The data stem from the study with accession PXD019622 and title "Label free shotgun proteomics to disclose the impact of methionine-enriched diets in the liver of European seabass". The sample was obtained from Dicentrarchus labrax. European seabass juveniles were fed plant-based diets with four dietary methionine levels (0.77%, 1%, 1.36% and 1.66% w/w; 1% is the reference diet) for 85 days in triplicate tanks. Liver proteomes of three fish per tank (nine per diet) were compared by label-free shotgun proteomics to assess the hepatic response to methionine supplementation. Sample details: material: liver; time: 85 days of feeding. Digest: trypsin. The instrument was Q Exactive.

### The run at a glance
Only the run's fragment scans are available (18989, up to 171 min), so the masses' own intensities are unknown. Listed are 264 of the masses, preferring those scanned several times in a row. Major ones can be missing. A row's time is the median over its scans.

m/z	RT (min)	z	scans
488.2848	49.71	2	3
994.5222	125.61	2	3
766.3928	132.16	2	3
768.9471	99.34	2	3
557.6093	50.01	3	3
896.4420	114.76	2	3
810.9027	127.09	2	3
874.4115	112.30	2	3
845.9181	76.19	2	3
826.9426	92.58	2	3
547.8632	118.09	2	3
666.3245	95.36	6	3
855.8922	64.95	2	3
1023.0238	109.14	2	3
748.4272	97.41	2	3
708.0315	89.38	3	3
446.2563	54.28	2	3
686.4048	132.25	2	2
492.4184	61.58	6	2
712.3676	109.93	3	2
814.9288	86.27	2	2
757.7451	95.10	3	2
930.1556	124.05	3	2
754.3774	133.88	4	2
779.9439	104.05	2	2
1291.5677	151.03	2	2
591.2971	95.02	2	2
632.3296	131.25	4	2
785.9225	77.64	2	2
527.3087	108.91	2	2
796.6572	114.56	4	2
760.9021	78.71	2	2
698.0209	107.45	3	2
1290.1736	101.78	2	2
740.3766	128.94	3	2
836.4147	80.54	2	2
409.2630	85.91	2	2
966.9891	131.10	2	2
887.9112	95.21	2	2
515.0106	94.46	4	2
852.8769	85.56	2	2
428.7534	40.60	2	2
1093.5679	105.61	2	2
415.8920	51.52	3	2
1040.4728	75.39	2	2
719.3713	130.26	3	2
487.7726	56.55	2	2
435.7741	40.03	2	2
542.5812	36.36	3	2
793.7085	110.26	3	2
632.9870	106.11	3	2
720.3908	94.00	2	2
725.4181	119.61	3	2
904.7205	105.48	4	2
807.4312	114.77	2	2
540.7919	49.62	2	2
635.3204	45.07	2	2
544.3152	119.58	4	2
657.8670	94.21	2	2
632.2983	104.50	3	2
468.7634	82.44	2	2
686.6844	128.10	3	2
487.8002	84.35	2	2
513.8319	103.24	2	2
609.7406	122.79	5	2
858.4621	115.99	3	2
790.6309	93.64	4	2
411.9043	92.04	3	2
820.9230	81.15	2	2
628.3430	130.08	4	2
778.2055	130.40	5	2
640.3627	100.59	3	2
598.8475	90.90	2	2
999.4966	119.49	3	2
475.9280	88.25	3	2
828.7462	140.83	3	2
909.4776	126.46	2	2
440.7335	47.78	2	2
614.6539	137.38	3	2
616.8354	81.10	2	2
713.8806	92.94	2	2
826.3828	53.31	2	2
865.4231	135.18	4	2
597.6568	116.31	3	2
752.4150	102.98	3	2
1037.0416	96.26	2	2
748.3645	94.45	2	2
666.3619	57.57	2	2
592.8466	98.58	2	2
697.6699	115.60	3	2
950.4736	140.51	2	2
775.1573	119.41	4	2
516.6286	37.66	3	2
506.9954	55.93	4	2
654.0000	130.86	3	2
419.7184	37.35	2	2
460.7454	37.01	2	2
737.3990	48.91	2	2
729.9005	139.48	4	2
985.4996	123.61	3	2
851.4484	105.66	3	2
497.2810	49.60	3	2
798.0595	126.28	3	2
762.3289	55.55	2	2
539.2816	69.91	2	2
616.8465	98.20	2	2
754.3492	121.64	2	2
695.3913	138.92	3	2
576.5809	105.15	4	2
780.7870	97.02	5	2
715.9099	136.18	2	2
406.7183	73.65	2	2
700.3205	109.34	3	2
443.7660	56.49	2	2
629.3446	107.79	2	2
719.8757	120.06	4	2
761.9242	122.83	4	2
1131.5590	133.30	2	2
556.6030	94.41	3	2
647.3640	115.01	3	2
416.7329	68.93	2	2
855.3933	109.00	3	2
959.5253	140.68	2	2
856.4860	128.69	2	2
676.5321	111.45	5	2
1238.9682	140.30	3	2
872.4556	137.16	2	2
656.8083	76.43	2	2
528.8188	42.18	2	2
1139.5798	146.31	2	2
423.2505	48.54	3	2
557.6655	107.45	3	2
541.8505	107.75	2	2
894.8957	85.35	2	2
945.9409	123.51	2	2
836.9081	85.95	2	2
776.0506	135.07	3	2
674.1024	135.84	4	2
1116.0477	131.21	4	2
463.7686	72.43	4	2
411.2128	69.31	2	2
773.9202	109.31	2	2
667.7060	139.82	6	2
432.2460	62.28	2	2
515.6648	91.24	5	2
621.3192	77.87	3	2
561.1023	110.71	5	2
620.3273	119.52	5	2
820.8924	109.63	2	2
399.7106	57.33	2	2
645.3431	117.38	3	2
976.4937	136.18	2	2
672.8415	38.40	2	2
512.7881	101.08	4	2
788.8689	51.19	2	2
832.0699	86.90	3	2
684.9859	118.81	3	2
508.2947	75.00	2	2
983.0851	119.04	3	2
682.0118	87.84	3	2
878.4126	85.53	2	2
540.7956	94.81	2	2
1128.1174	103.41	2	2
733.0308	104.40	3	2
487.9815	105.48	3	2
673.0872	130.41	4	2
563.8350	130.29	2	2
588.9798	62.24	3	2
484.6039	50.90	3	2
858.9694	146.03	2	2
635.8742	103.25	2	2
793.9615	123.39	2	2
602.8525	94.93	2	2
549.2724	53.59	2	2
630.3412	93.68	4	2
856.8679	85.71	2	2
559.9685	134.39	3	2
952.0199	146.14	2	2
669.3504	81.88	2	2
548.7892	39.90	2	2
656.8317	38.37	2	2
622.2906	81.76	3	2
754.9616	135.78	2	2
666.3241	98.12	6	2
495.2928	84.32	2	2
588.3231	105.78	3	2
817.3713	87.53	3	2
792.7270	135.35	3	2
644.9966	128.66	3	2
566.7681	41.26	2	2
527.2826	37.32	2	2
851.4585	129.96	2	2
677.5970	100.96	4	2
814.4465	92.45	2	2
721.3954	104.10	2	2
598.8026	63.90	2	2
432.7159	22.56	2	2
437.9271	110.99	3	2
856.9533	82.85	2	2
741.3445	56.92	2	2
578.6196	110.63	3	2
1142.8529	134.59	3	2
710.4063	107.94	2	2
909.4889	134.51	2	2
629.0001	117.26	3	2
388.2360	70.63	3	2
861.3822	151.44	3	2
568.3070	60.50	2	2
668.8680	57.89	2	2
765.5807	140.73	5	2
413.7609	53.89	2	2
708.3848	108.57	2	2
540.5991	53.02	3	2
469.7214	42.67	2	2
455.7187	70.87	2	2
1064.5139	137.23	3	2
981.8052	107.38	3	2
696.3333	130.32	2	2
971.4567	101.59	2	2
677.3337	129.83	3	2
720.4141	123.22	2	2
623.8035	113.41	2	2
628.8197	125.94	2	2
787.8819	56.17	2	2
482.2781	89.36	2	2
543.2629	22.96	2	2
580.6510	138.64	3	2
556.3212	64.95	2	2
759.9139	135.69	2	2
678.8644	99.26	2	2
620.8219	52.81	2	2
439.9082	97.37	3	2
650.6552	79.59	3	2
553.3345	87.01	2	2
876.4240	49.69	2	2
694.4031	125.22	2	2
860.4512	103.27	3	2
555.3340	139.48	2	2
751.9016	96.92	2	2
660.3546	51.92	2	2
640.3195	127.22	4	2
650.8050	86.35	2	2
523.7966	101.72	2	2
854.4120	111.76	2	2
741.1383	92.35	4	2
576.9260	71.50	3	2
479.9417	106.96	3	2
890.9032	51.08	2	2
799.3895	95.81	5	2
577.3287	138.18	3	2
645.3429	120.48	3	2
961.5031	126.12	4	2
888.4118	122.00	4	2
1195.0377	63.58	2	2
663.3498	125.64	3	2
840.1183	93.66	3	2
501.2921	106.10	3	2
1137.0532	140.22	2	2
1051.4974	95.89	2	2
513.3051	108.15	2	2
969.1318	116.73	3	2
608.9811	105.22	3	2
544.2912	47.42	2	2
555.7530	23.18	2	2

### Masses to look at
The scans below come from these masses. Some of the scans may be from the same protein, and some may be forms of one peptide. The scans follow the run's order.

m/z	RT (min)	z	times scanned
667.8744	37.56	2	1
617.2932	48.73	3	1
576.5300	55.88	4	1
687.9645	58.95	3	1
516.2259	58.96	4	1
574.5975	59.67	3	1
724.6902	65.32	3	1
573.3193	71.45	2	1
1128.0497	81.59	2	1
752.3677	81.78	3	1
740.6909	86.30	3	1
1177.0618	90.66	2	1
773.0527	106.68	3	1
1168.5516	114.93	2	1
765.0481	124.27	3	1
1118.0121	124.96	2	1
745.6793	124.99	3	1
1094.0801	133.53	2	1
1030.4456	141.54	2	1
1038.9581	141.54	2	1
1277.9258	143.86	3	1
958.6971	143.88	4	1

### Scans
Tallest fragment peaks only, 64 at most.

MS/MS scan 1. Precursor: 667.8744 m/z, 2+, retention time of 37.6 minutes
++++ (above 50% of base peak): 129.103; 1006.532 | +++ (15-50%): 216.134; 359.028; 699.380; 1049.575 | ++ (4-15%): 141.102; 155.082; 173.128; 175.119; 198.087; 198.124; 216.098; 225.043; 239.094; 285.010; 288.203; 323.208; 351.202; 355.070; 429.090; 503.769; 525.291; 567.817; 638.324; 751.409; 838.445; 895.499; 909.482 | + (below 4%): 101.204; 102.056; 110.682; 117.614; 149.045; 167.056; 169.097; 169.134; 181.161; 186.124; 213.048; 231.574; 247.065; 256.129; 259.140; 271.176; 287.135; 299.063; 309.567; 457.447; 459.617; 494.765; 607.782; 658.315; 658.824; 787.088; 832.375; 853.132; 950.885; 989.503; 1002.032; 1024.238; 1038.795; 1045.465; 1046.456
Annotation: y1 +R 175.119; y5 638.324; y6 +L 751.409; y7 +S 838.445; y8 +A 909.482; y9 +P 1006.532; y9^2+ 503.769; y10^2+ +K 567.817; y9-NH3 989.503; y9-H2O^2+ 494.765; a2 173.128; PAS internal 256.129
Putative IDs:
1. LSKPASLNSYVR [99%]

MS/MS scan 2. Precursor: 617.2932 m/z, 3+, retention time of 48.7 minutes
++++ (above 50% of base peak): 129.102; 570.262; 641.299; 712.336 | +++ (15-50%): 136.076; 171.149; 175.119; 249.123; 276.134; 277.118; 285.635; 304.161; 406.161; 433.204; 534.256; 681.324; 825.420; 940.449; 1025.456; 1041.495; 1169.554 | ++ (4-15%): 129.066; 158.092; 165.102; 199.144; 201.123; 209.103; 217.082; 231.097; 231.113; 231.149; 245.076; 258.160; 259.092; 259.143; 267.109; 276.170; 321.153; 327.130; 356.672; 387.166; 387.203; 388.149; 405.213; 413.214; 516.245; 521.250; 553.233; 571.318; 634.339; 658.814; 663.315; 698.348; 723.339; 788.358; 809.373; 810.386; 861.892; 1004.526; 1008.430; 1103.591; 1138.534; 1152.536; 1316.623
Annotation: y1 +R 175.119; y2 +E 304.161; y3 +E 433.204; y4 +H 570.262; y4^2+ 285.635; y5 +A 641.299; y5^2+ 321.153; y6 +A 712.336; y6^2+ 356.672; y7 +L 825.420; y7^2+ 413.214; y8 +D 940.449; y9 +T 1041.495; y9^2+ 521.250; y10 +Q 1169.554; y11 +F 1316.623; y11^2+ 658.814; y12^2+ +E 723.339; b2 +KF 276.170; b3 +E 405.213; b4 +E 534.256; b5 +F 681.324; b8 +QTD 1025.456; b9 +L 1138.534; y1-NH3 158.092; y4-NH3 553.233; y4-NH3^2+ 277.118; y10-NH3 1152.536; b2-H2O 258.160; b2-NH3 259.143; b3-H2O 387.203; b4-H2O 516.245; b5-H2O 663.315; b8-NH3 1008.430; AH internal 209.103; TD internal 217.082; EE-CO internal 231.097; EE internal 259.092; HE internal 267.109; FQ internal 276.134; FEE-H2O internal 388.149; FEE internal 406.161
Putative IDs:
1. KFEEFQTDLAAHEER [99%]

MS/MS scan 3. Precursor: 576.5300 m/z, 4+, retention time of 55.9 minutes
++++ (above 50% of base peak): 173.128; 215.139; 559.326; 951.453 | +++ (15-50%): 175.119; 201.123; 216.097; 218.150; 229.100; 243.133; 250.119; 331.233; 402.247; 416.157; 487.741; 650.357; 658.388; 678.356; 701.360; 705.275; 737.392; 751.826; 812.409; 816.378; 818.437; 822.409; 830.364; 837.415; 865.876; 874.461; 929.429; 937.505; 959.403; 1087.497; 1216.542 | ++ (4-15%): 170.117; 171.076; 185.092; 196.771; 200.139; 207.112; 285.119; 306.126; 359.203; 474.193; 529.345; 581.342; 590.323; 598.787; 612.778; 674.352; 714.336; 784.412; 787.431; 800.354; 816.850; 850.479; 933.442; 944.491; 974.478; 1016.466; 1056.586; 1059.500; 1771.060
Annotation: y2 +AK 218.150; y3 +I 331.233; y5 +PM 559.326; y6 +D 674.352; y7 +Y 837.415; y8 +H 974.478; y8^2+ 487.741; b2 +IE 243.133; y2-H2O 200.139; y2-NH3 201.123; a2 215.139; HYD internal 416.157
Putative IDs:
1. IETGVRDGDEVSAHYDPMIAK [90%]

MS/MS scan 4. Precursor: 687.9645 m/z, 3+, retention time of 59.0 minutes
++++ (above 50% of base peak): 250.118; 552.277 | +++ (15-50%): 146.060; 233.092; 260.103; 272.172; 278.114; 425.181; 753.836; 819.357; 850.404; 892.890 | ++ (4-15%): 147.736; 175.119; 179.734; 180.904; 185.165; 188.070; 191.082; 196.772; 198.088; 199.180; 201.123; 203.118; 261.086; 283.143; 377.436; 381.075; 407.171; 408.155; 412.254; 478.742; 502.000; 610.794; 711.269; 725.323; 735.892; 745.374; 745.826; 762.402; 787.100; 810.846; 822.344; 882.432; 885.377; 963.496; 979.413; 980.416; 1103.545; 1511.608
Annotation: y1 +R 175.119; y2 +P 272.172; y7 762.402; y9^2+ +GH 478.742; y10 +F 1103.545; y10^2+ 552.277; y13^2+ +C[Carbamidomethyl]AD 725.323; y14^2+ +G 753.836; y15^2+ +M 819.357; y16^2+ +F 892.890; b2 +NY 278.114; b3 +F 425.181; y7-NH3 745.374; y8-NH3 882.432; y15-NH3^2+ 810.846; b2-H2O 260.103; b2-NH3 261.086; b3-H2O 407.171; b3-NH3 408.155; a2 250.118
Putative IDs:
1. NYFMGC[Carbamidomethyl]ADFGHGGGYRPR [99%]

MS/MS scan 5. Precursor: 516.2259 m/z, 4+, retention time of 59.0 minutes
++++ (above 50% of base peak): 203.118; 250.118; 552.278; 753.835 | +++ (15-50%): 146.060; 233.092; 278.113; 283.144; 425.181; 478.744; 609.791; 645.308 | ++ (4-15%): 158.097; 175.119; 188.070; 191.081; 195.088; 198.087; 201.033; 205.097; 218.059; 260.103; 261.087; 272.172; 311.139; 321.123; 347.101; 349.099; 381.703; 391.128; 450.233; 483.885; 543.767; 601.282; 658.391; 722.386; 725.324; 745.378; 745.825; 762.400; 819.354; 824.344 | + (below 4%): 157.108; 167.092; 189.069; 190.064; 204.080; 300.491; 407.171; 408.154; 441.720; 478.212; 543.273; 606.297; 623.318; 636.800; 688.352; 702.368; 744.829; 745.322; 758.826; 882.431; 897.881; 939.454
Same neutral mass as scan 4, in a different charge state and at about the same time. The peaks in common include that scan's y1, y2, y7, y9^2+, y10^2+, y13^2+, y14^2+ and y15^2+.
Annotation: y1 +R 175.119; y2 +P 272.172; y7 762.400; y7^2+ 381.703; y8^2+ +H 450.233; y8^3+ 300.491; y9^2+ +G 478.744; y10^2+ +F 552.278; y11^2+ +D 609.791; y12^2+ +A 645.308; y13^2+ +C[Carbamidomethyl] 725.324; y13^3+ 483.885; y14^2+ +G 753.835; y15^2+ +M 819.354; b2 +NY 278.113; b3 +F 425.181; y1-H2O 157.108; y6-NH3 688.352; y7-NH3 745.378; y8-NH3 882.431; y8-NH3^2+ 441.720; y9-NH3 939.454; y10-NH3^2+ 543.767; y11-NH3^2+ 601.282; y12-NH3^2+ 636.800; y14-H2O^2+ 744.829; y14-NH3^2+ 745.322; b2-H2O 260.103; b2-NH3 261.087; b3-H2O 407.171; b3-NH3 408.154; a2 250.118; GH-CO internal 167.092; MG internal 189.069; GC[Carbamidomethyl]-CO internal 190.064; GH internal 195.088; FG internal 205.097; GC[Carbamidomethyl] internal 218.059; YF-CO internal 283.144; YF internal 311.139; C[Carbamidomethyl]AD internal 347.101; MGC[Carbamidomethyl] internal 349.099; y14-NH3^2+ isotope 745.825
Putative IDs:
1. NYFMGC[Carbamidomethyl]ADFGHGGGYRPR [99%]

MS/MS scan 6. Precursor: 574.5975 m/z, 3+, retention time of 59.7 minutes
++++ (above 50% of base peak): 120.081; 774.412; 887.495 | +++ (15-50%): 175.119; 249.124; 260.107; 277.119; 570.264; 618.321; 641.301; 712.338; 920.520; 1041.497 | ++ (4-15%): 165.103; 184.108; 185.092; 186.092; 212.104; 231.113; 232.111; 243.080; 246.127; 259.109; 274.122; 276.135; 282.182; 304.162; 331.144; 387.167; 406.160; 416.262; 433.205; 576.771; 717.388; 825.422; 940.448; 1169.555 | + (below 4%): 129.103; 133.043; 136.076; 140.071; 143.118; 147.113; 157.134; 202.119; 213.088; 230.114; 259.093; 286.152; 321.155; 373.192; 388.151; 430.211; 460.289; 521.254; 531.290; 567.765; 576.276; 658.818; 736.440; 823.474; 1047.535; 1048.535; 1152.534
Against scan 2, this peptide measures about 128.09 Da lighter. The peaks in common include scan 2's y5^2+, y6, y7, y8, y9, y9^2+, y10 and y11^2+. Moved by the same mass: scan 2's b3 to 277.119 (b2 here), b4 to 406.160 (b3 here).
Annotation: y1 +R 175.119; y2 +E 304.162; y3 +E 433.205; y4 +H 570.264; y5 +A 641.301; y5^2+ 321.155; y6 +A 712.338; y7 +L 825.422; y8 +D 940.448; y9 +T 1041.497; y9^2+ 521.254; y10 +Q 1169.555; y11^2+ +F 658.818; b2 +FE 277.119; b3 +E 406.160; y2-H2O 286.152; y10-H2O^2+ 576.276; y10-NH3^2+ 576.771; b2-H2O 259.109; b3-H2O 388.151; a2 249.124; QT-CO internal 202.119; QT-H2O internal 212.104; QT internal 230.114; EE internal 259.093; FQ internal 276.135; imm(F) 120.081
Putative IDs:
1. FEEFQTDLAAHEER [99%]

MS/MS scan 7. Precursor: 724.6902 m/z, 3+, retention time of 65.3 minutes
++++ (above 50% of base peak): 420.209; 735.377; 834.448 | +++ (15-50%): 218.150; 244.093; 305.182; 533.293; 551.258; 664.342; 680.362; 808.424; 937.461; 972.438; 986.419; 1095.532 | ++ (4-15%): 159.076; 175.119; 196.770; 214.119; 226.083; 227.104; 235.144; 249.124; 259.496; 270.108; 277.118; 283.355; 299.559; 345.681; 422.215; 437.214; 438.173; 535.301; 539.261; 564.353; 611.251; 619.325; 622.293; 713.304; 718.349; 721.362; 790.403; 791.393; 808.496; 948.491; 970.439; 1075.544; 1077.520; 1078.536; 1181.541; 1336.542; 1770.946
Annotation: y2 +AK 218.150; y3 +S 305.182; y4 +N[Deamidated] 420.209; y5 +I 533.293; y6 +F 680.362; y7 +Q 808.424; y8 +E 937.461; y10 +GT 1095.532; b4 437.214; b5 +N 551.258; b6 +I 664.342; b7 +A 735.377; b8 +V 834.448; b9 +N 948.491; y7-H2O 790.403; y7-NH3 791.393; b7-NH3 718.349; GT internal 159.076; VN internal 214.119; NE-H2O internal 226.083; NE internal 244.093; GEHN internal 438.173
Putative IDs:
1. LGEHNIAVNEGTEQFIN[Deamidated]SAK [99%]

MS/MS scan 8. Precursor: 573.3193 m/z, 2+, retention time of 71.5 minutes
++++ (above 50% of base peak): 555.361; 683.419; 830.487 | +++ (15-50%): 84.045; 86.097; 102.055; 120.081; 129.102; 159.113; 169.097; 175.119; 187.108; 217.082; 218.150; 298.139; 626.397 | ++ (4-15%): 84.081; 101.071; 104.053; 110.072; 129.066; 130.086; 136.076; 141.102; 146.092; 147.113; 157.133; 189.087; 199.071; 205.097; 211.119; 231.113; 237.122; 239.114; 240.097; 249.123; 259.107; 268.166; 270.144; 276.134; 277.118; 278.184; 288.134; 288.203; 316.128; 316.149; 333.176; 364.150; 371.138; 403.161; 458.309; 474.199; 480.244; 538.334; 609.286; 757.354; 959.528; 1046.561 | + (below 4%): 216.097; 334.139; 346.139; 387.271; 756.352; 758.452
Annotation: y1 +R 175.119; y2 +L 288.203; y3 +V 387.271; y4 +A 458.309; y5 +P 555.361; y5^2+ 278.184; y6 +A 626.397; y7 +G 683.419; y8 +F 830.487; y9 +E 959.528; y10 +S 1046.561; b2 +VS 187.108; b3 +E 316.149; y5-NH3 538.334; b2-H2O 169.097; b3-H2O 298.139; a2 159.113; GA-CO internal 101.071; GA internal 129.066; SE-CO internal 189.087; SE-H2O internal 199.071; FG internal 205.097; SE internal 217.082; EF-CO internal 249.123; EF-H2O internal 259.107; PAV internal 268.166; FGA internal 276.134; EF internal 277.118; EFG-H2O internal 316.128; EFG internal 334.139; SEF-H2O internal 346.139; SEF internal 364.150; imm(E-H2O) 84.045; imm(L/I) 86.097; imm(E) 102.055; imm(F) 120.081
Putative IDs:
1. VSEFGAPAVLR [99%]

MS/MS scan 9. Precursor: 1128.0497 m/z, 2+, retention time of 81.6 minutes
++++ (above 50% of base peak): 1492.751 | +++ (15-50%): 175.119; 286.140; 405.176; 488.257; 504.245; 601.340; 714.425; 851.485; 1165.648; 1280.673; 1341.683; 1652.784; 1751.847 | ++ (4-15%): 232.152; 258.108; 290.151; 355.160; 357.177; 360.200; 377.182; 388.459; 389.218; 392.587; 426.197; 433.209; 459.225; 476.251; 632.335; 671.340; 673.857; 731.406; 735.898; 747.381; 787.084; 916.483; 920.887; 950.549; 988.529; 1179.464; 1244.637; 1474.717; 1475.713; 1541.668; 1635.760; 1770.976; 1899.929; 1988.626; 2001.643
Annotation: y1 +R 175.119; y3 +GQ 360.200; y4 +Q 488.257; y5 +I 601.340; y6 +I 714.425; y7 +H 851.485; y8 +V 950.549; y10 +NT 1165.648; y11 +D 1280.673; y13 +PD 1492.751; y14 +C[Carbamidomethyl] 1652.784; y15 +V 1751.847; b3 +VDA 286.140; b4 +A 357.177; b5 +F 504.245; b14 1541.668; y13-NH3 1475.713; y14-NH3 1635.760; a5 476.251; DAA internal 258.108; AAF internal 290.151; AAFV internal 389.218; DAAF internal 405.176
Putative IDs:
1. VDAAFVC[Carbamidomethyl]PDDNTVHIIQGQR [99%]

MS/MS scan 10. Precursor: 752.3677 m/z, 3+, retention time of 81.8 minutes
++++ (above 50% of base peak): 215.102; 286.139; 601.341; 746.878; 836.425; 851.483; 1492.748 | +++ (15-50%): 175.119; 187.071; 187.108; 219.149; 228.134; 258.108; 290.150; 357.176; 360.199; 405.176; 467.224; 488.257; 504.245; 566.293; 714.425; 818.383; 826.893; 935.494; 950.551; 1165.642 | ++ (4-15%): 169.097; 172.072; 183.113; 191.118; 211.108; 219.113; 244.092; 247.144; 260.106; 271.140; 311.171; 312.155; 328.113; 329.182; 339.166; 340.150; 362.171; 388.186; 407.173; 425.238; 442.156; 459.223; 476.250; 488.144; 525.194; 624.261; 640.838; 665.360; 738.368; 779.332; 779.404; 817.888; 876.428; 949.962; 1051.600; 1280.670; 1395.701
The same neutral mass as scan 9, at another charge and at about the same time. Recurring here: scan 9's y4, y5, y6, y7, y8, y10, y11 and y13.
Annotation: y1 +R 175.119; y3 +GQ 360.199; y4 +Q 488.257; y5 +I 601.341; y6 +I 714.425; y7 +H 851.483; y8 +V 950.551; y9 +T 1051.600; y10 +N 1165.642; y11 +D 1280.670; y11^2+ 640.838; y12 +D 1395.701; y13 +P 1492.748; y13^2+ 746.878; y14^2+ +C[Carbamidomethyl] 826.893; y15^2+ +V 876.428; y16^2+ +F 949.962; b2 +VD 215.102; b3 +A 286.139; b4 +A 357.176; b5 +F 504.245; y13-NH3^2+ 738.368; y14-H2O^2+ 817.888; y14-NH3^2+ 818.383; b4-H2O 339.166; a2 187.108; a4 329.182; a5 476.250; DA internal 187.071; AF-CO internal 191.118; AF internal 219.113; FV-CO internal 219.149; FV internal 247.144; DAA internal 258.108; VC[Carbamidomethyl] internal 260.106; AAF internal 290.150; PDD internal 328.113; DAAF internal 405.176; FVC[Carbamidomethyl] internal 407.173; PDDN internal 442.156; C[Carbamidomethyl]PDD internal 488.144
Putative IDs:
1. VDAAFVC[Carbamidomethyl]PDDNTVHIIQGQR [99%]
Probably co-isolated: LNELNDEQYHIMHQHQEQAANC[Carbamidomethyl]IVGNVVYER, charge 5, m/z 751.15; its peaks: b2 228.134; y3 467.224; y4 566.293; y5 665.360; y6 779.404; y7 836.425; y8 935.494

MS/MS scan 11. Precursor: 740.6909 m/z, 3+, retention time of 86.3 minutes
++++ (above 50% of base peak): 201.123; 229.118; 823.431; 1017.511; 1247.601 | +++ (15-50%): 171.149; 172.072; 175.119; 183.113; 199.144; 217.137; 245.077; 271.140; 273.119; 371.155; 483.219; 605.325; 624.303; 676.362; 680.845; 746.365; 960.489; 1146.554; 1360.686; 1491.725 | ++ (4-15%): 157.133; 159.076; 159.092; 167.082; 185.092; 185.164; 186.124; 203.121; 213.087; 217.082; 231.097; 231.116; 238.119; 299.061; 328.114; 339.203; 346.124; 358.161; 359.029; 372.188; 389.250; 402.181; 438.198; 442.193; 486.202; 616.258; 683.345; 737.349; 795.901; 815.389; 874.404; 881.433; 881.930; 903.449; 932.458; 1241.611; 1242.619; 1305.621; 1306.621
Annotation: y1 +R 175.119; y3 +TI 389.250; y5 +SE 605.325; y6 +A 676.362; y7 +F 823.431; y8 +H 960.489; y9 +G 1017.511; y10 +E 1146.554; y11 +T 1247.601; y11^2+ 624.303; y12 +I 1360.686; y12^2+ 680.845; y13 +M 1491.725; y13^2+ 746.365; y14^2+ +V 795.901; y16^2+ +GN 881.433; b2 +LD 229.118; b3 +E 358.161; y3-H2O^2+ 186.124; a2 201.123; TG internal 159.076; GN internal 172.072; VM-CO internal 203.121; ET-H2O internal 213.087; SE internal 217.082; ET internal 231.097; VM internal 231.116; DE internal 245.077; GNV internal 271.140; TGN internal 273.119; DET-H2O internal 328.114; DET internal 346.124; TGNV internal 372.188; GNVM internal 402.181; y16^2+ isotope 881.930
Putative IDs:
1. LDETGNVMITEGHFASETIR [99%]

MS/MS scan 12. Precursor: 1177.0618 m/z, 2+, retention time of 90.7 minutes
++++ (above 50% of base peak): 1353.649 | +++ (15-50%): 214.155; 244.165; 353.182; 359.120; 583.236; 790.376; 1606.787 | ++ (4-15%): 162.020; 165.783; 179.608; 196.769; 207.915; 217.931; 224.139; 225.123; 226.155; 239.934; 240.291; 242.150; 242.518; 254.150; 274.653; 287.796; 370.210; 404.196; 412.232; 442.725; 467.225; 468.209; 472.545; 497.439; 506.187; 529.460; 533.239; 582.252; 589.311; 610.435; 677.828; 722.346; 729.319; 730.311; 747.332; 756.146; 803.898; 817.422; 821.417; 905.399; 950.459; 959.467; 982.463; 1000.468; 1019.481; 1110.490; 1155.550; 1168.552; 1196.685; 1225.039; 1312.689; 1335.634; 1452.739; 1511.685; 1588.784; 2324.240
Annotation: y2 +PK 244.165; y3 +C[Carbamidomethyl] 404.196; y4 +E 533.239; y7 +SAV 790.376; y8 +D 905.399; y10 +HL 1155.550; y12 +PT 1353.649; y15 +PGV 1606.787; y15^2+ 803.898; b2 +QI 242.150; b3 +Q 370.210; b6 +DDF 747.332; b9 +PGV 1000.468; b12 +PTH 1335.634; y2-H2O 226.155; y15-H2O 1588.784; b2-H2O 224.139; b2-NH3 225.123; b3-NH3 353.182; b4-H2O 467.225; b4-NH3 468.209; b5-H2O 582.252; b5-NH3 583.236; b6-H2O 729.319; b6-NH3 730.311; b9-H2O 982.463; a2 214.155; p-NH3^2+ 1168.552; PGV internal 254.150; QDD internal 359.120; QDDF internal 506.187; PGVPTH internal 589.311
Putative IDs:
1. QIQDDFPGVPTHLDSAVEC[Carbamidomethyl]PK [99%]

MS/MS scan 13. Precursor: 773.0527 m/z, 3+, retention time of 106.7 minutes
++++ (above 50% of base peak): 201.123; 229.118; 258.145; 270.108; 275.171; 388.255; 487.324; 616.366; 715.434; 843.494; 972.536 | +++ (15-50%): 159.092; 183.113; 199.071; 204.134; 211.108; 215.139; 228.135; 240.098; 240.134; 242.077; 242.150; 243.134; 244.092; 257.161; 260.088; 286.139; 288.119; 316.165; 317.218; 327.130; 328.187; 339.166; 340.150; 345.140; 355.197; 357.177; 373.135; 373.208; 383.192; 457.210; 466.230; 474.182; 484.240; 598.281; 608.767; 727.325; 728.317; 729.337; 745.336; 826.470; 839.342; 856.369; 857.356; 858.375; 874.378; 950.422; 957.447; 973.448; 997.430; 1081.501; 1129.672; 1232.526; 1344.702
Annotation: y2 +QK 275.171; y3 +L 388.255; y4 +V 487.324; y5 +E 616.366; y6 +V 715.434; y7 +Q 843.494; y8 +E 972.536; y12 1344.702; b3 +ESA 288.119; b7 745.336; b8 +E 874.378; b9 +V 973.448; b12 +GSD 1232.526; y2-H2O 257.161; y2-NH3 258.145; y7-NH3 826.470; b2-H2O 199.071; b3-H2O 270.108; b4-H2O 383.192; b5-H2O 484.240; b6-H2O 598.281; b7-H2O 727.325; b8-H2O 856.369; b8-NH3 857.356; EV-CO internal 201.123; EV-H2O internal 211.108; LT internal 215.139; QV internal 228.135; EV internal 229.118; GSD-H2O internal 242.077; LQ internal 242.150; LE internal 243.134; NE internal 244.092; GSD internal 260.088; EVG internal 286.139; TNE-H2O internal 327.130; VEV internal 328.187; EQV-H2O internal 339.166; TNE internal 345.140; EQV internal 357.177; NEE internal 373.135; SALT internal 373.208; TNEE internal 474.182
Putative IDs:
1. ESALTNEEVGSDLEQVEVLQK [99%]

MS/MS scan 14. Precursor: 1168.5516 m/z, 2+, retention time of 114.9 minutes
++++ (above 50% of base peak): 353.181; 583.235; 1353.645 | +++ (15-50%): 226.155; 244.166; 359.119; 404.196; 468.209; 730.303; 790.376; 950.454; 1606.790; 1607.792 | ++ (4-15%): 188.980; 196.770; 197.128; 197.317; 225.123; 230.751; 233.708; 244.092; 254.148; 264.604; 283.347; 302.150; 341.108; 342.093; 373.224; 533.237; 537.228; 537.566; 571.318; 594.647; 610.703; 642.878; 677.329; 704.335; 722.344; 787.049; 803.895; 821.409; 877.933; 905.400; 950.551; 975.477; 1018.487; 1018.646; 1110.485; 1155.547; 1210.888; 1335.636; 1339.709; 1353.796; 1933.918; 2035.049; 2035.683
Compared with scan 12, this peptide measures about 17.02 Da lighter. Recurring here: that scan's y3, y4, y7, y8, y10, y12, y15 and y15^2+. Moved by the same mass: that scan's b2 to 225.123, b3 to 353.181, b6 to 730.303.
Annotation: y2 +PK 244.166; y3 +C[Carbamidomethyl] 404.196; y4 +E 533.237; y7 +SAV 790.376; y8 +D 905.400; y9 +L 1018.487; y10 +H 1155.547; y12 +PT 1353.645; y12^2+ 677.329; y15 +PGV 1606.790; y15^2+ 803.895; b2 +[Gln->pyro-Glu]-QI 225.123; b3 +Q 353.181; b4 +D 468.209; b5 +D 583.235; b6 +F 730.303; y2-H2O 226.155; y12-H2O 1335.636; a2 197.128; QD internal 244.092; PGV internal 254.148; FPG internal 302.150; QDD internal 359.119; y15 isotope 1607.792
Putative IDs:
1. [Gln->pyro-Glu]-QIQDDFPGVPTHLDSAVEC[Carbamidomethyl]PK [99%]

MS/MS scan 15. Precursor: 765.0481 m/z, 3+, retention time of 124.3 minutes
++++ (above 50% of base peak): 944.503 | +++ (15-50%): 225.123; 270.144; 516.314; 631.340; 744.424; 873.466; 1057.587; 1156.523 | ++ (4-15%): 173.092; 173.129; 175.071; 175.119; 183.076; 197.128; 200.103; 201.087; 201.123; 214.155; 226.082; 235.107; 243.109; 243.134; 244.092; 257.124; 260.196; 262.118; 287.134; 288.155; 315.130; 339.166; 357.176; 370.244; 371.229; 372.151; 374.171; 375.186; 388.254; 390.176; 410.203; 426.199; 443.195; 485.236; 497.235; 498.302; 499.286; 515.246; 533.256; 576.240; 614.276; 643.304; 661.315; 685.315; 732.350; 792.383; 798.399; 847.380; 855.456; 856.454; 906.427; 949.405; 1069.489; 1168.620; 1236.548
Annotation: y2 +IK 260.196; y3 +Q 388.254; y4 +Q 516.314; y5 +D 631.340; y6 +L 744.424; y7 +E 873.466; y8 +A 944.503; y9 +L 1057.587; b2 +SS 175.071; b3 +L 288.155; b4 +S 375.186; b6 +SA 533.256; b7 +Q 661.315; b8 +A 732.350; b9 +D 847.380; b12 +FNQ 1236.548; y3-H2O 370.244; y3-NH3 371.229; y4-H2O 498.302; y4-NH3 499.286; y7-H2O 855.456; y10-NH3 1168.620; b3-H2O 270.144; b4-H2O 357.176; b6-H2O 515.246; b7-H2O 643.304; AE-CO internal 173.092; SL-CO internal 173.129; AE-H2O internal 183.076; AQ internal 200.103; AE internal 201.087; SL internal 201.123; EL-H2O internal 225.123; NQ internal 243.109; EL internal 243.134; DQ internal 244.092; QQ internal 257.124; FN internal 262.118; SAQ internal 287.134; QAD internal 315.130; DQQ internal 372.151; FNQ internal 390.176; LDQQ internal 485.236; y7-H2O isotope 856.454
Putative IDs:
1. SSLSSAQADFNQLAELDQQIK [99%]

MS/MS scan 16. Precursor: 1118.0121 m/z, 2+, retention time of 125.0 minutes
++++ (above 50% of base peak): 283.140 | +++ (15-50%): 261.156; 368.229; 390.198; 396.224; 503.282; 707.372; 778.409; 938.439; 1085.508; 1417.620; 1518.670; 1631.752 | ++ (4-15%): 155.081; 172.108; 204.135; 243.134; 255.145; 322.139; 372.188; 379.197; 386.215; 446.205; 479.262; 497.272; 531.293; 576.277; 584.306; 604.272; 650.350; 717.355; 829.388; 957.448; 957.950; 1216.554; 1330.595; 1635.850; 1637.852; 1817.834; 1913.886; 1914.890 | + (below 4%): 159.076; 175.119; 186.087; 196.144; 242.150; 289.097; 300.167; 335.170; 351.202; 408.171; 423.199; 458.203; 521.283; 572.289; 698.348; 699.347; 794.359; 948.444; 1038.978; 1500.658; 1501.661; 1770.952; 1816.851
Annotation: y2 +GK 204.135; y3 +G 261.156; y4 +E 390.198; y5 +L 503.282; y6 +F 650.350; y7 +G 707.372; y8 +A 778.409; y9 +C[Carbamidomethyl] 938.439; y10 +F 1085.508; y11 +M 1216.554; y12 +N 1330.595; y13 +S 1417.620; y14 +T 1518.670; y15 +I 1631.752; y18 +PGQ 1913.886; y18^2+ 957.448; y19^2+ +Y 1038.978; b2 +SA 159.076; b3 +Y 322.139; b6 +PGQ 604.272; b7 +I 717.355; y4-H2O 372.188; y14-H2O 1500.658; y18-H2O^2+ 948.444; b5-H2O 458.203; b7-H2O 699.347; a6 576.277; PG internal 155.081; GQ internal 186.087; QI internal 242.150; LE internal 243.134; PGQ internal 283.140; C[Carbamidomethyl]AG internal 289.097; PGQI internal 396.224; YPGQ internal 446.205; PGQIT internal 497.272; PGQITS internal 584.306; y18^2+ isotope 957.950; y14-H2O isotope 1501.661; y18 isotope 1914.890
Putative IDs:
1. SAYPGQITSNMFC[Carbamidomethyl]AGFLEGGK [99%]

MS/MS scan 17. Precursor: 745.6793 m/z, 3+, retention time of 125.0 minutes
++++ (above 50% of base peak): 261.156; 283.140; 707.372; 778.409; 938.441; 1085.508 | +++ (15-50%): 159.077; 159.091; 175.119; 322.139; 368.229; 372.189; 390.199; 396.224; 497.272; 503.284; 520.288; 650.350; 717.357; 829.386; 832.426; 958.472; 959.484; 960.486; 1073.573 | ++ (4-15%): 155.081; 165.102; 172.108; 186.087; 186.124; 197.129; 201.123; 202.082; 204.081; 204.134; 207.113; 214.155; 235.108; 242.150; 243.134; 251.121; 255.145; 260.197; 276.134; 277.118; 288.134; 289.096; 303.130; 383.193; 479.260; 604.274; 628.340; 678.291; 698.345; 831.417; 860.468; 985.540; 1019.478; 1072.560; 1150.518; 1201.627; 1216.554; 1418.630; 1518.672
The same neutral mass as scan 16, in a different charge state and at about the same time. The peaks in common include that scan's y5, y6, y7, y8, y9, y10, y11 and y14.
Annotation: y2 +GK 204.134; y3 +G 261.156; y4 +E 390.199; y5 +L 503.284; y6 +F 650.350; y7 +G 707.372; y8 +A 778.409; y9 +C[Carbamidomethyl] 938.441; y10 +F 1085.508; y11 +M 1216.554; y14 +TSN 1518.672; b2 +SA 159.077; b3 +Y 322.139; b6 +PGQ 604.274; b7 +I 717.357; b10 +TSN 1019.478; b11 +M 1150.518; y2-H2O 186.124; y4-H2O 372.189; PG internal 155.081; GQ internal 186.087; SN internal 202.082; AY-CO internal 207.113; QI-CO internal 214.155; AY internal 235.108; QI internal 242.150; LE internal 243.134; AGF internal 276.134; PGQ internal 283.140; C[Carbamidomethyl]AG internal 289.096; TSN internal 303.130; PGQI internal 396.224; PGQIT internal 497.272
Putative IDs:
1. SAYPGQITSNMFC[Carbamidomethyl]AGFLEGGK [99%]

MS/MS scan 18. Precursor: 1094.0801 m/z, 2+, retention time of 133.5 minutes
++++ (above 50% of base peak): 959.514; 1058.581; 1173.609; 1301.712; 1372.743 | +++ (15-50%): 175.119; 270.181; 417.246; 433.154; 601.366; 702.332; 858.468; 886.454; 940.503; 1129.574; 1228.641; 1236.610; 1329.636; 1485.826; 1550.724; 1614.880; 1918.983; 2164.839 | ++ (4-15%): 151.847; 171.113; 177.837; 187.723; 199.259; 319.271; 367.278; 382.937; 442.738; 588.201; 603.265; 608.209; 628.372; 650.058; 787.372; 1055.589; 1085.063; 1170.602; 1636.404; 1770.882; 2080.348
Annotation: y1 +R 175.119; y3 +LE 417.246; y5 +AL 601.366; y8 +GAE 858.468; y9 +T 959.514; y10 +V 1058.581; y11 +D 1173.609; y12 +K 1301.712; y13 +A 1372.743; y14 +L 1485.826; y15 +E 1614.880; b2 +GL 171.113; b3 +V 270.181; b7 702.332; b9 +LA 886.454; b11 +KD 1129.574; b12 +V 1228.641; p-H2O^2+ 1085.063; SSEE internal 433.154
Putative IDs:
1. GLVSSEELAKDVTGAEALLER [99%]

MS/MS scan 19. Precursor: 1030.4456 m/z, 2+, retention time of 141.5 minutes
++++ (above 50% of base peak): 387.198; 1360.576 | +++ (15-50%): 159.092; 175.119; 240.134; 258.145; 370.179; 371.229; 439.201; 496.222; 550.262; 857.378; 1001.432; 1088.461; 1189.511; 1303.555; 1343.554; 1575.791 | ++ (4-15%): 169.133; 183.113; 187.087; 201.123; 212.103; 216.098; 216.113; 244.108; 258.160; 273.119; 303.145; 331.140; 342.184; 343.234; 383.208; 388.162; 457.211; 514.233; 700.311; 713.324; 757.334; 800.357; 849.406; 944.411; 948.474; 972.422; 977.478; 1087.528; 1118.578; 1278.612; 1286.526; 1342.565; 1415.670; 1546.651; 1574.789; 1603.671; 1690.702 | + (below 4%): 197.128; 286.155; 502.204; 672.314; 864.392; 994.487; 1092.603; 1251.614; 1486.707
Annotation: y1 +R 175.119; y3 +PD 387.198; y4 +Y 550.262; y5 +Y 713.324; y6 +S 800.357; y7 +G 857.378; y8 +S 944.411; y9 +G 1001.432; y10 +S 1088.461; y11 +T 1189.511; y12 +N 1303.555; y13 +G 1360.576; y14 +W 1546.651; y15 +G 1603.671; y16 +S 1690.702; b3 +C[Pyro-carbamidomethyl]LI 370.179; b4 +S 457.211; b5 +G 514.233; b6 +W 700.311; b7 +G 757.334; b9 +NT 972.422; y2-NH3 273.119; y12-NH3 1286.526; y13-H2O 1342.565; y13-NH3 1343.554; b4-H2O 439.201; b5-H2O 496.222; a3 342.184; a6 672.314; IS-H2O internal 183.113; IS internal 201.123; NT internal 216.098; GW-CO internal 216.113; ISG-H2O internal 240.134; GW internal 244.108; ISG internal 258.145; SGW internal 331.140; LISG internal 371.229; SGWG internal 388.162; imm(W) 159.092
Putative IDs:
1. C[Pyro-carbamidomethyl]LISGWGNTSGSGSYYPDR [70%]
2. something unlisted [30%]

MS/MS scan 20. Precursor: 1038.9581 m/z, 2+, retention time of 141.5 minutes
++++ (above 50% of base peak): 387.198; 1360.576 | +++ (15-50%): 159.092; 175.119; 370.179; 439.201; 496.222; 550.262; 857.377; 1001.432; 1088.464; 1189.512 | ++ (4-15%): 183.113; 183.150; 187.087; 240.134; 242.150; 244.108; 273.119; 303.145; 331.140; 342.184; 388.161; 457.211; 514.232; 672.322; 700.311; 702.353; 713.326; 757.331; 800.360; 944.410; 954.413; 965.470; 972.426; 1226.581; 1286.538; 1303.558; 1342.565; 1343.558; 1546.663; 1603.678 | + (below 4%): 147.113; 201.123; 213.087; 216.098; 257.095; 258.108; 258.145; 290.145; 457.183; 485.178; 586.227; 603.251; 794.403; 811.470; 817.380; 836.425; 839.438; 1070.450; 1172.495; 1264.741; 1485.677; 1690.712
Annotation: y1 +R 175.119; y2 +D 290.145; y4 +YP 550.262; y5 +Y 713.326; y6 +S 800.360; y7 +G 857.377; y8 +S 944.410; y9 +G 1001.432; y10 +S 1088.464; y11 +T 1189.512; y12 +N 1303.558; y13 +G 1360.576; y14 +W 1546.663; y15 +G 1603.678; b16 1690.712; y2-NH3 273.119; y10-H2O 1070.450; y11-NH3 1172.495; y12-NH3 1286.538; y13-H2O 1342.565; y13-NH3 1343.558; b9-NH3 972.426; IS-H2O internal 183.113; IS internal 201.123; PD internal 213.087; NT internal 216.098; ISG-H2O internal 240.134; GW internal 244.108; ISG internal 258.145; SGW internal 331.140; SGWG internal 388.161; imm(W) 159.092
Putative IDs:
1. C[Carbamidomethyl]LISGWGNTSGSGSYYPDR [99%]

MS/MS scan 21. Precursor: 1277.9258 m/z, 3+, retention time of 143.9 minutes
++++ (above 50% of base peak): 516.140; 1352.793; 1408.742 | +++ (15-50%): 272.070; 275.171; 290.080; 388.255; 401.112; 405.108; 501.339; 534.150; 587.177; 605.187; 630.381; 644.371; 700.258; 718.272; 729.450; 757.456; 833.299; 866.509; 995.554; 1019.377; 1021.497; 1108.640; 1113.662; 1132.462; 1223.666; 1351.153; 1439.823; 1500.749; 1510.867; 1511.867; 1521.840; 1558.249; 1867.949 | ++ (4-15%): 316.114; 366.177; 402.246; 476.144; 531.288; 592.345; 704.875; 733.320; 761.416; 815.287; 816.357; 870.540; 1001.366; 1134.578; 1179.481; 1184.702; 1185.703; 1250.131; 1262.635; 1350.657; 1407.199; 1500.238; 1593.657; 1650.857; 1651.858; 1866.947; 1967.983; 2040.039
Annotation: y2 +QK 275.171; y3 +L 388.255; y4 +L 501.339; y5 +E 630.381; y6 +V 729.450; y7 +H 866.509; y8 +E 995.554; y9 +L 1108.640; y10 +D 1223.666; y12 +GQ 1408.742; y12^2+ 704.875; y13 +L 1521.840; y13^2+ 761.416; y14 +E 1650.857; y16 +SE 1866.947; y17 +T 1967.983; y24^2+ 1350.657; y25^2+ +I 1407.199; y26^2+ +W 1500.238; b2 +EC[Carbamidomethyl] 290.080; b4 +ED 534.150; b5 +A 605.187; b6 +L 718.272; b7 +D 833.299; b8 +W 1019.377; b9 +I 1132.462; b2-H2O 272.070; b3-H2O 401.112; b4-H2O 516.140; b5-H2O 587.177; b6-H2O 700.258; b7-H2O 815.287; b8-H2O 1001.366; EDA internal 316.114; EHV internal 366.177; C[Carbamidomethyl]ED internal 405.108; C[Carbamidomethyl]EDA internal 476.144; y24^2+ isotope 1351.153; y26^2+ isotope 1500.749; y14 isotope 1651.858; y16 isotope 1867.949
Putative IDs:
1. EC[Carbamidomethyl]EDALDWISDKEAMATSEELGQDLEHVELLQK [99%]

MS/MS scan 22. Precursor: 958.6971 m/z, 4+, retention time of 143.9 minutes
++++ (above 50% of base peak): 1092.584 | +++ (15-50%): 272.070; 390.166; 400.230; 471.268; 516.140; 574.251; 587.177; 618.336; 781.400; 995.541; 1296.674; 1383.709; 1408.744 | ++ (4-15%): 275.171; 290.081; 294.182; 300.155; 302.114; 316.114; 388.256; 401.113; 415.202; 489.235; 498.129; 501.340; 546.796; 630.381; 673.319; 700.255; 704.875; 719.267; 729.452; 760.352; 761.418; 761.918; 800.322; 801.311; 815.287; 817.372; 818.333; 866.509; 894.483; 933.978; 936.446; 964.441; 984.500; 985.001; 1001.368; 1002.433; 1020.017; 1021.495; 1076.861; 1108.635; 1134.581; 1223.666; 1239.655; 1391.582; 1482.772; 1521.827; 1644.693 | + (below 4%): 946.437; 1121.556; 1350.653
The same neutral mass as scan 21, at another charge and at about the same time. Shared peaks include that scan's y7, y9, y10, y12, y12^2+, y13, y13^2+ and y24^2+.
Annotation: y2 +QK 275.171; y3 +L 388.256; y4 +L 501.340; y5 +E 630.381; y6 +V 729.452; y7 +H 866.509; y9 +LE 1108.635; y10 +D 1223.666; y12 +GQ 1408.744; y12^2+ 704.875; y13 +L 1521.827; y13^2+ 761.418; y16^2+ +SEE 933.978; y17^2+ +T 984.500; y18^2+ +A 1020.017; y24^2+ 1350.653; b2 +EC[Carbamidomethyl] 290.081; b2-H2O 272.070; b3-H2O 401.113; b4-H2O 516.140; b5-H2O 587.177; b6-H2O 700.255; b7-H2O 815.287; b8-H2O 1001.368; b14-H2O 1644.693; DAL internal 300.155; EDA internal 316.114; y13^2+ isotope 761.918; y17^2+ isotope 985.001
Putative IDs:
1. EC[Carbamidomethyl]EDALDWISDKEAMATSEELGQDLEHVELLQK [99%]

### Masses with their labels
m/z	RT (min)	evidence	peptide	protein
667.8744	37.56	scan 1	LSKPASLNSYVR	trypsin (A0A8C4F9G2)
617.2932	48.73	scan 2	KFEEFQTDLAAHEER	sptan1
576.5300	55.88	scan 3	IETGVRDGDEVSAHYDPMIAK	mccc1
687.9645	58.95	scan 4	NYFMGC[Carbamidomethyl]ADFGHGGGYRPR	hpxb
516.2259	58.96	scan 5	NYFMGC[Carbamidomethyl]ADFGHGGGYRPR	hpxb
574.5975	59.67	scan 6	FEEFQTDLAAHEER	sptan1
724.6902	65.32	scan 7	LGEHNIAVNEGTEQFIN[Deamidated]SAK	trypsin (A0A8C4F9G2)
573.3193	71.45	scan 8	VSEFGAPAVLR	cryz
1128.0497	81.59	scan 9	VDAAFVC[Carbamidomethyl]PDDNTVHIIQGQR	hpxb
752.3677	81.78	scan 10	VDAAFVC[Carbamidomethyl]PDDNTVHIIQGQR	hpxb
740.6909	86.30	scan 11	LDETGNVMITEGHFASETIR	sptan1
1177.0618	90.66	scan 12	QIQDDFPGVPTHLDSAVEC[Carbamidomethyl]PK	hpxb
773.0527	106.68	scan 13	ESALTNEEVGSDLEQVEVLQK	sptan1
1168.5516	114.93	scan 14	[Gln->pyro-Glu]-QIQDDFPGVPTHLDSAVEC[Carbamidomethyl]PK	hpxb
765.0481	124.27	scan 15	SSLSSAQADFNQLAELDQQIK	sptan1
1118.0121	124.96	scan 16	SAYPGQITSNMFC[Carbamidomethyl]AGFLEGGK	trypsin (A0A8C4F9G2)
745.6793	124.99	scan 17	SAYPGQITSNMFC[Carbamidomethyl]AGFLEGGK	trypsin (A0A8C4F9G2)
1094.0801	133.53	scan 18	GLVSSEELAKDVTGAEALLER	sptan1
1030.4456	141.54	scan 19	C[Pyro-carbamidomethyl]LISGWGNTSGSGSYYPDR (uncertain)	trypsin (A0A8C4F9G2), if the peptide is right
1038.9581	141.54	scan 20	C[Carbamidomethyl]LISGWGNTSGSGSYYPDR	trypsin (A0A8C4F9G2)
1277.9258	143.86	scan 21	EC[Carbamidomethyl]EDALDWISDKEAMATSEELGQDLEHVELLQK	sptan1
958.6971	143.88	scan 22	EC[Carbamidomethyl]EDALDWISDKEAMATSEELGQDLEHVELLQK	sptan1

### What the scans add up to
- Scans 1, 7, 16, 17 and 20: 4 peptides of trypsin (LOC127366573, A0A8C4F9G2). These scans cover residues 74-93, 114-125, 140-158 and 174-194 of its 247 residues. Scan 19 may belong here too.
- Scans 2, 6, 11, 13, 15, 18, 21 and 22: 7 peptides of Spectrin alpha chain, non-erythrocytic 1 (sptan1, A0A8C4ER16). These scans cover residues 102-121, 157-204, 1110-1130, 1362-1382 and 2145-2165 of its 2479 residues.
- Scans 4, 5, 9, 10, 12 and 14: 3 peptides of Hemopexin (hpxb, A0A8C4HWD1). These scans cover residues 147-167, 242-259 and 358-377 of its 449 residues.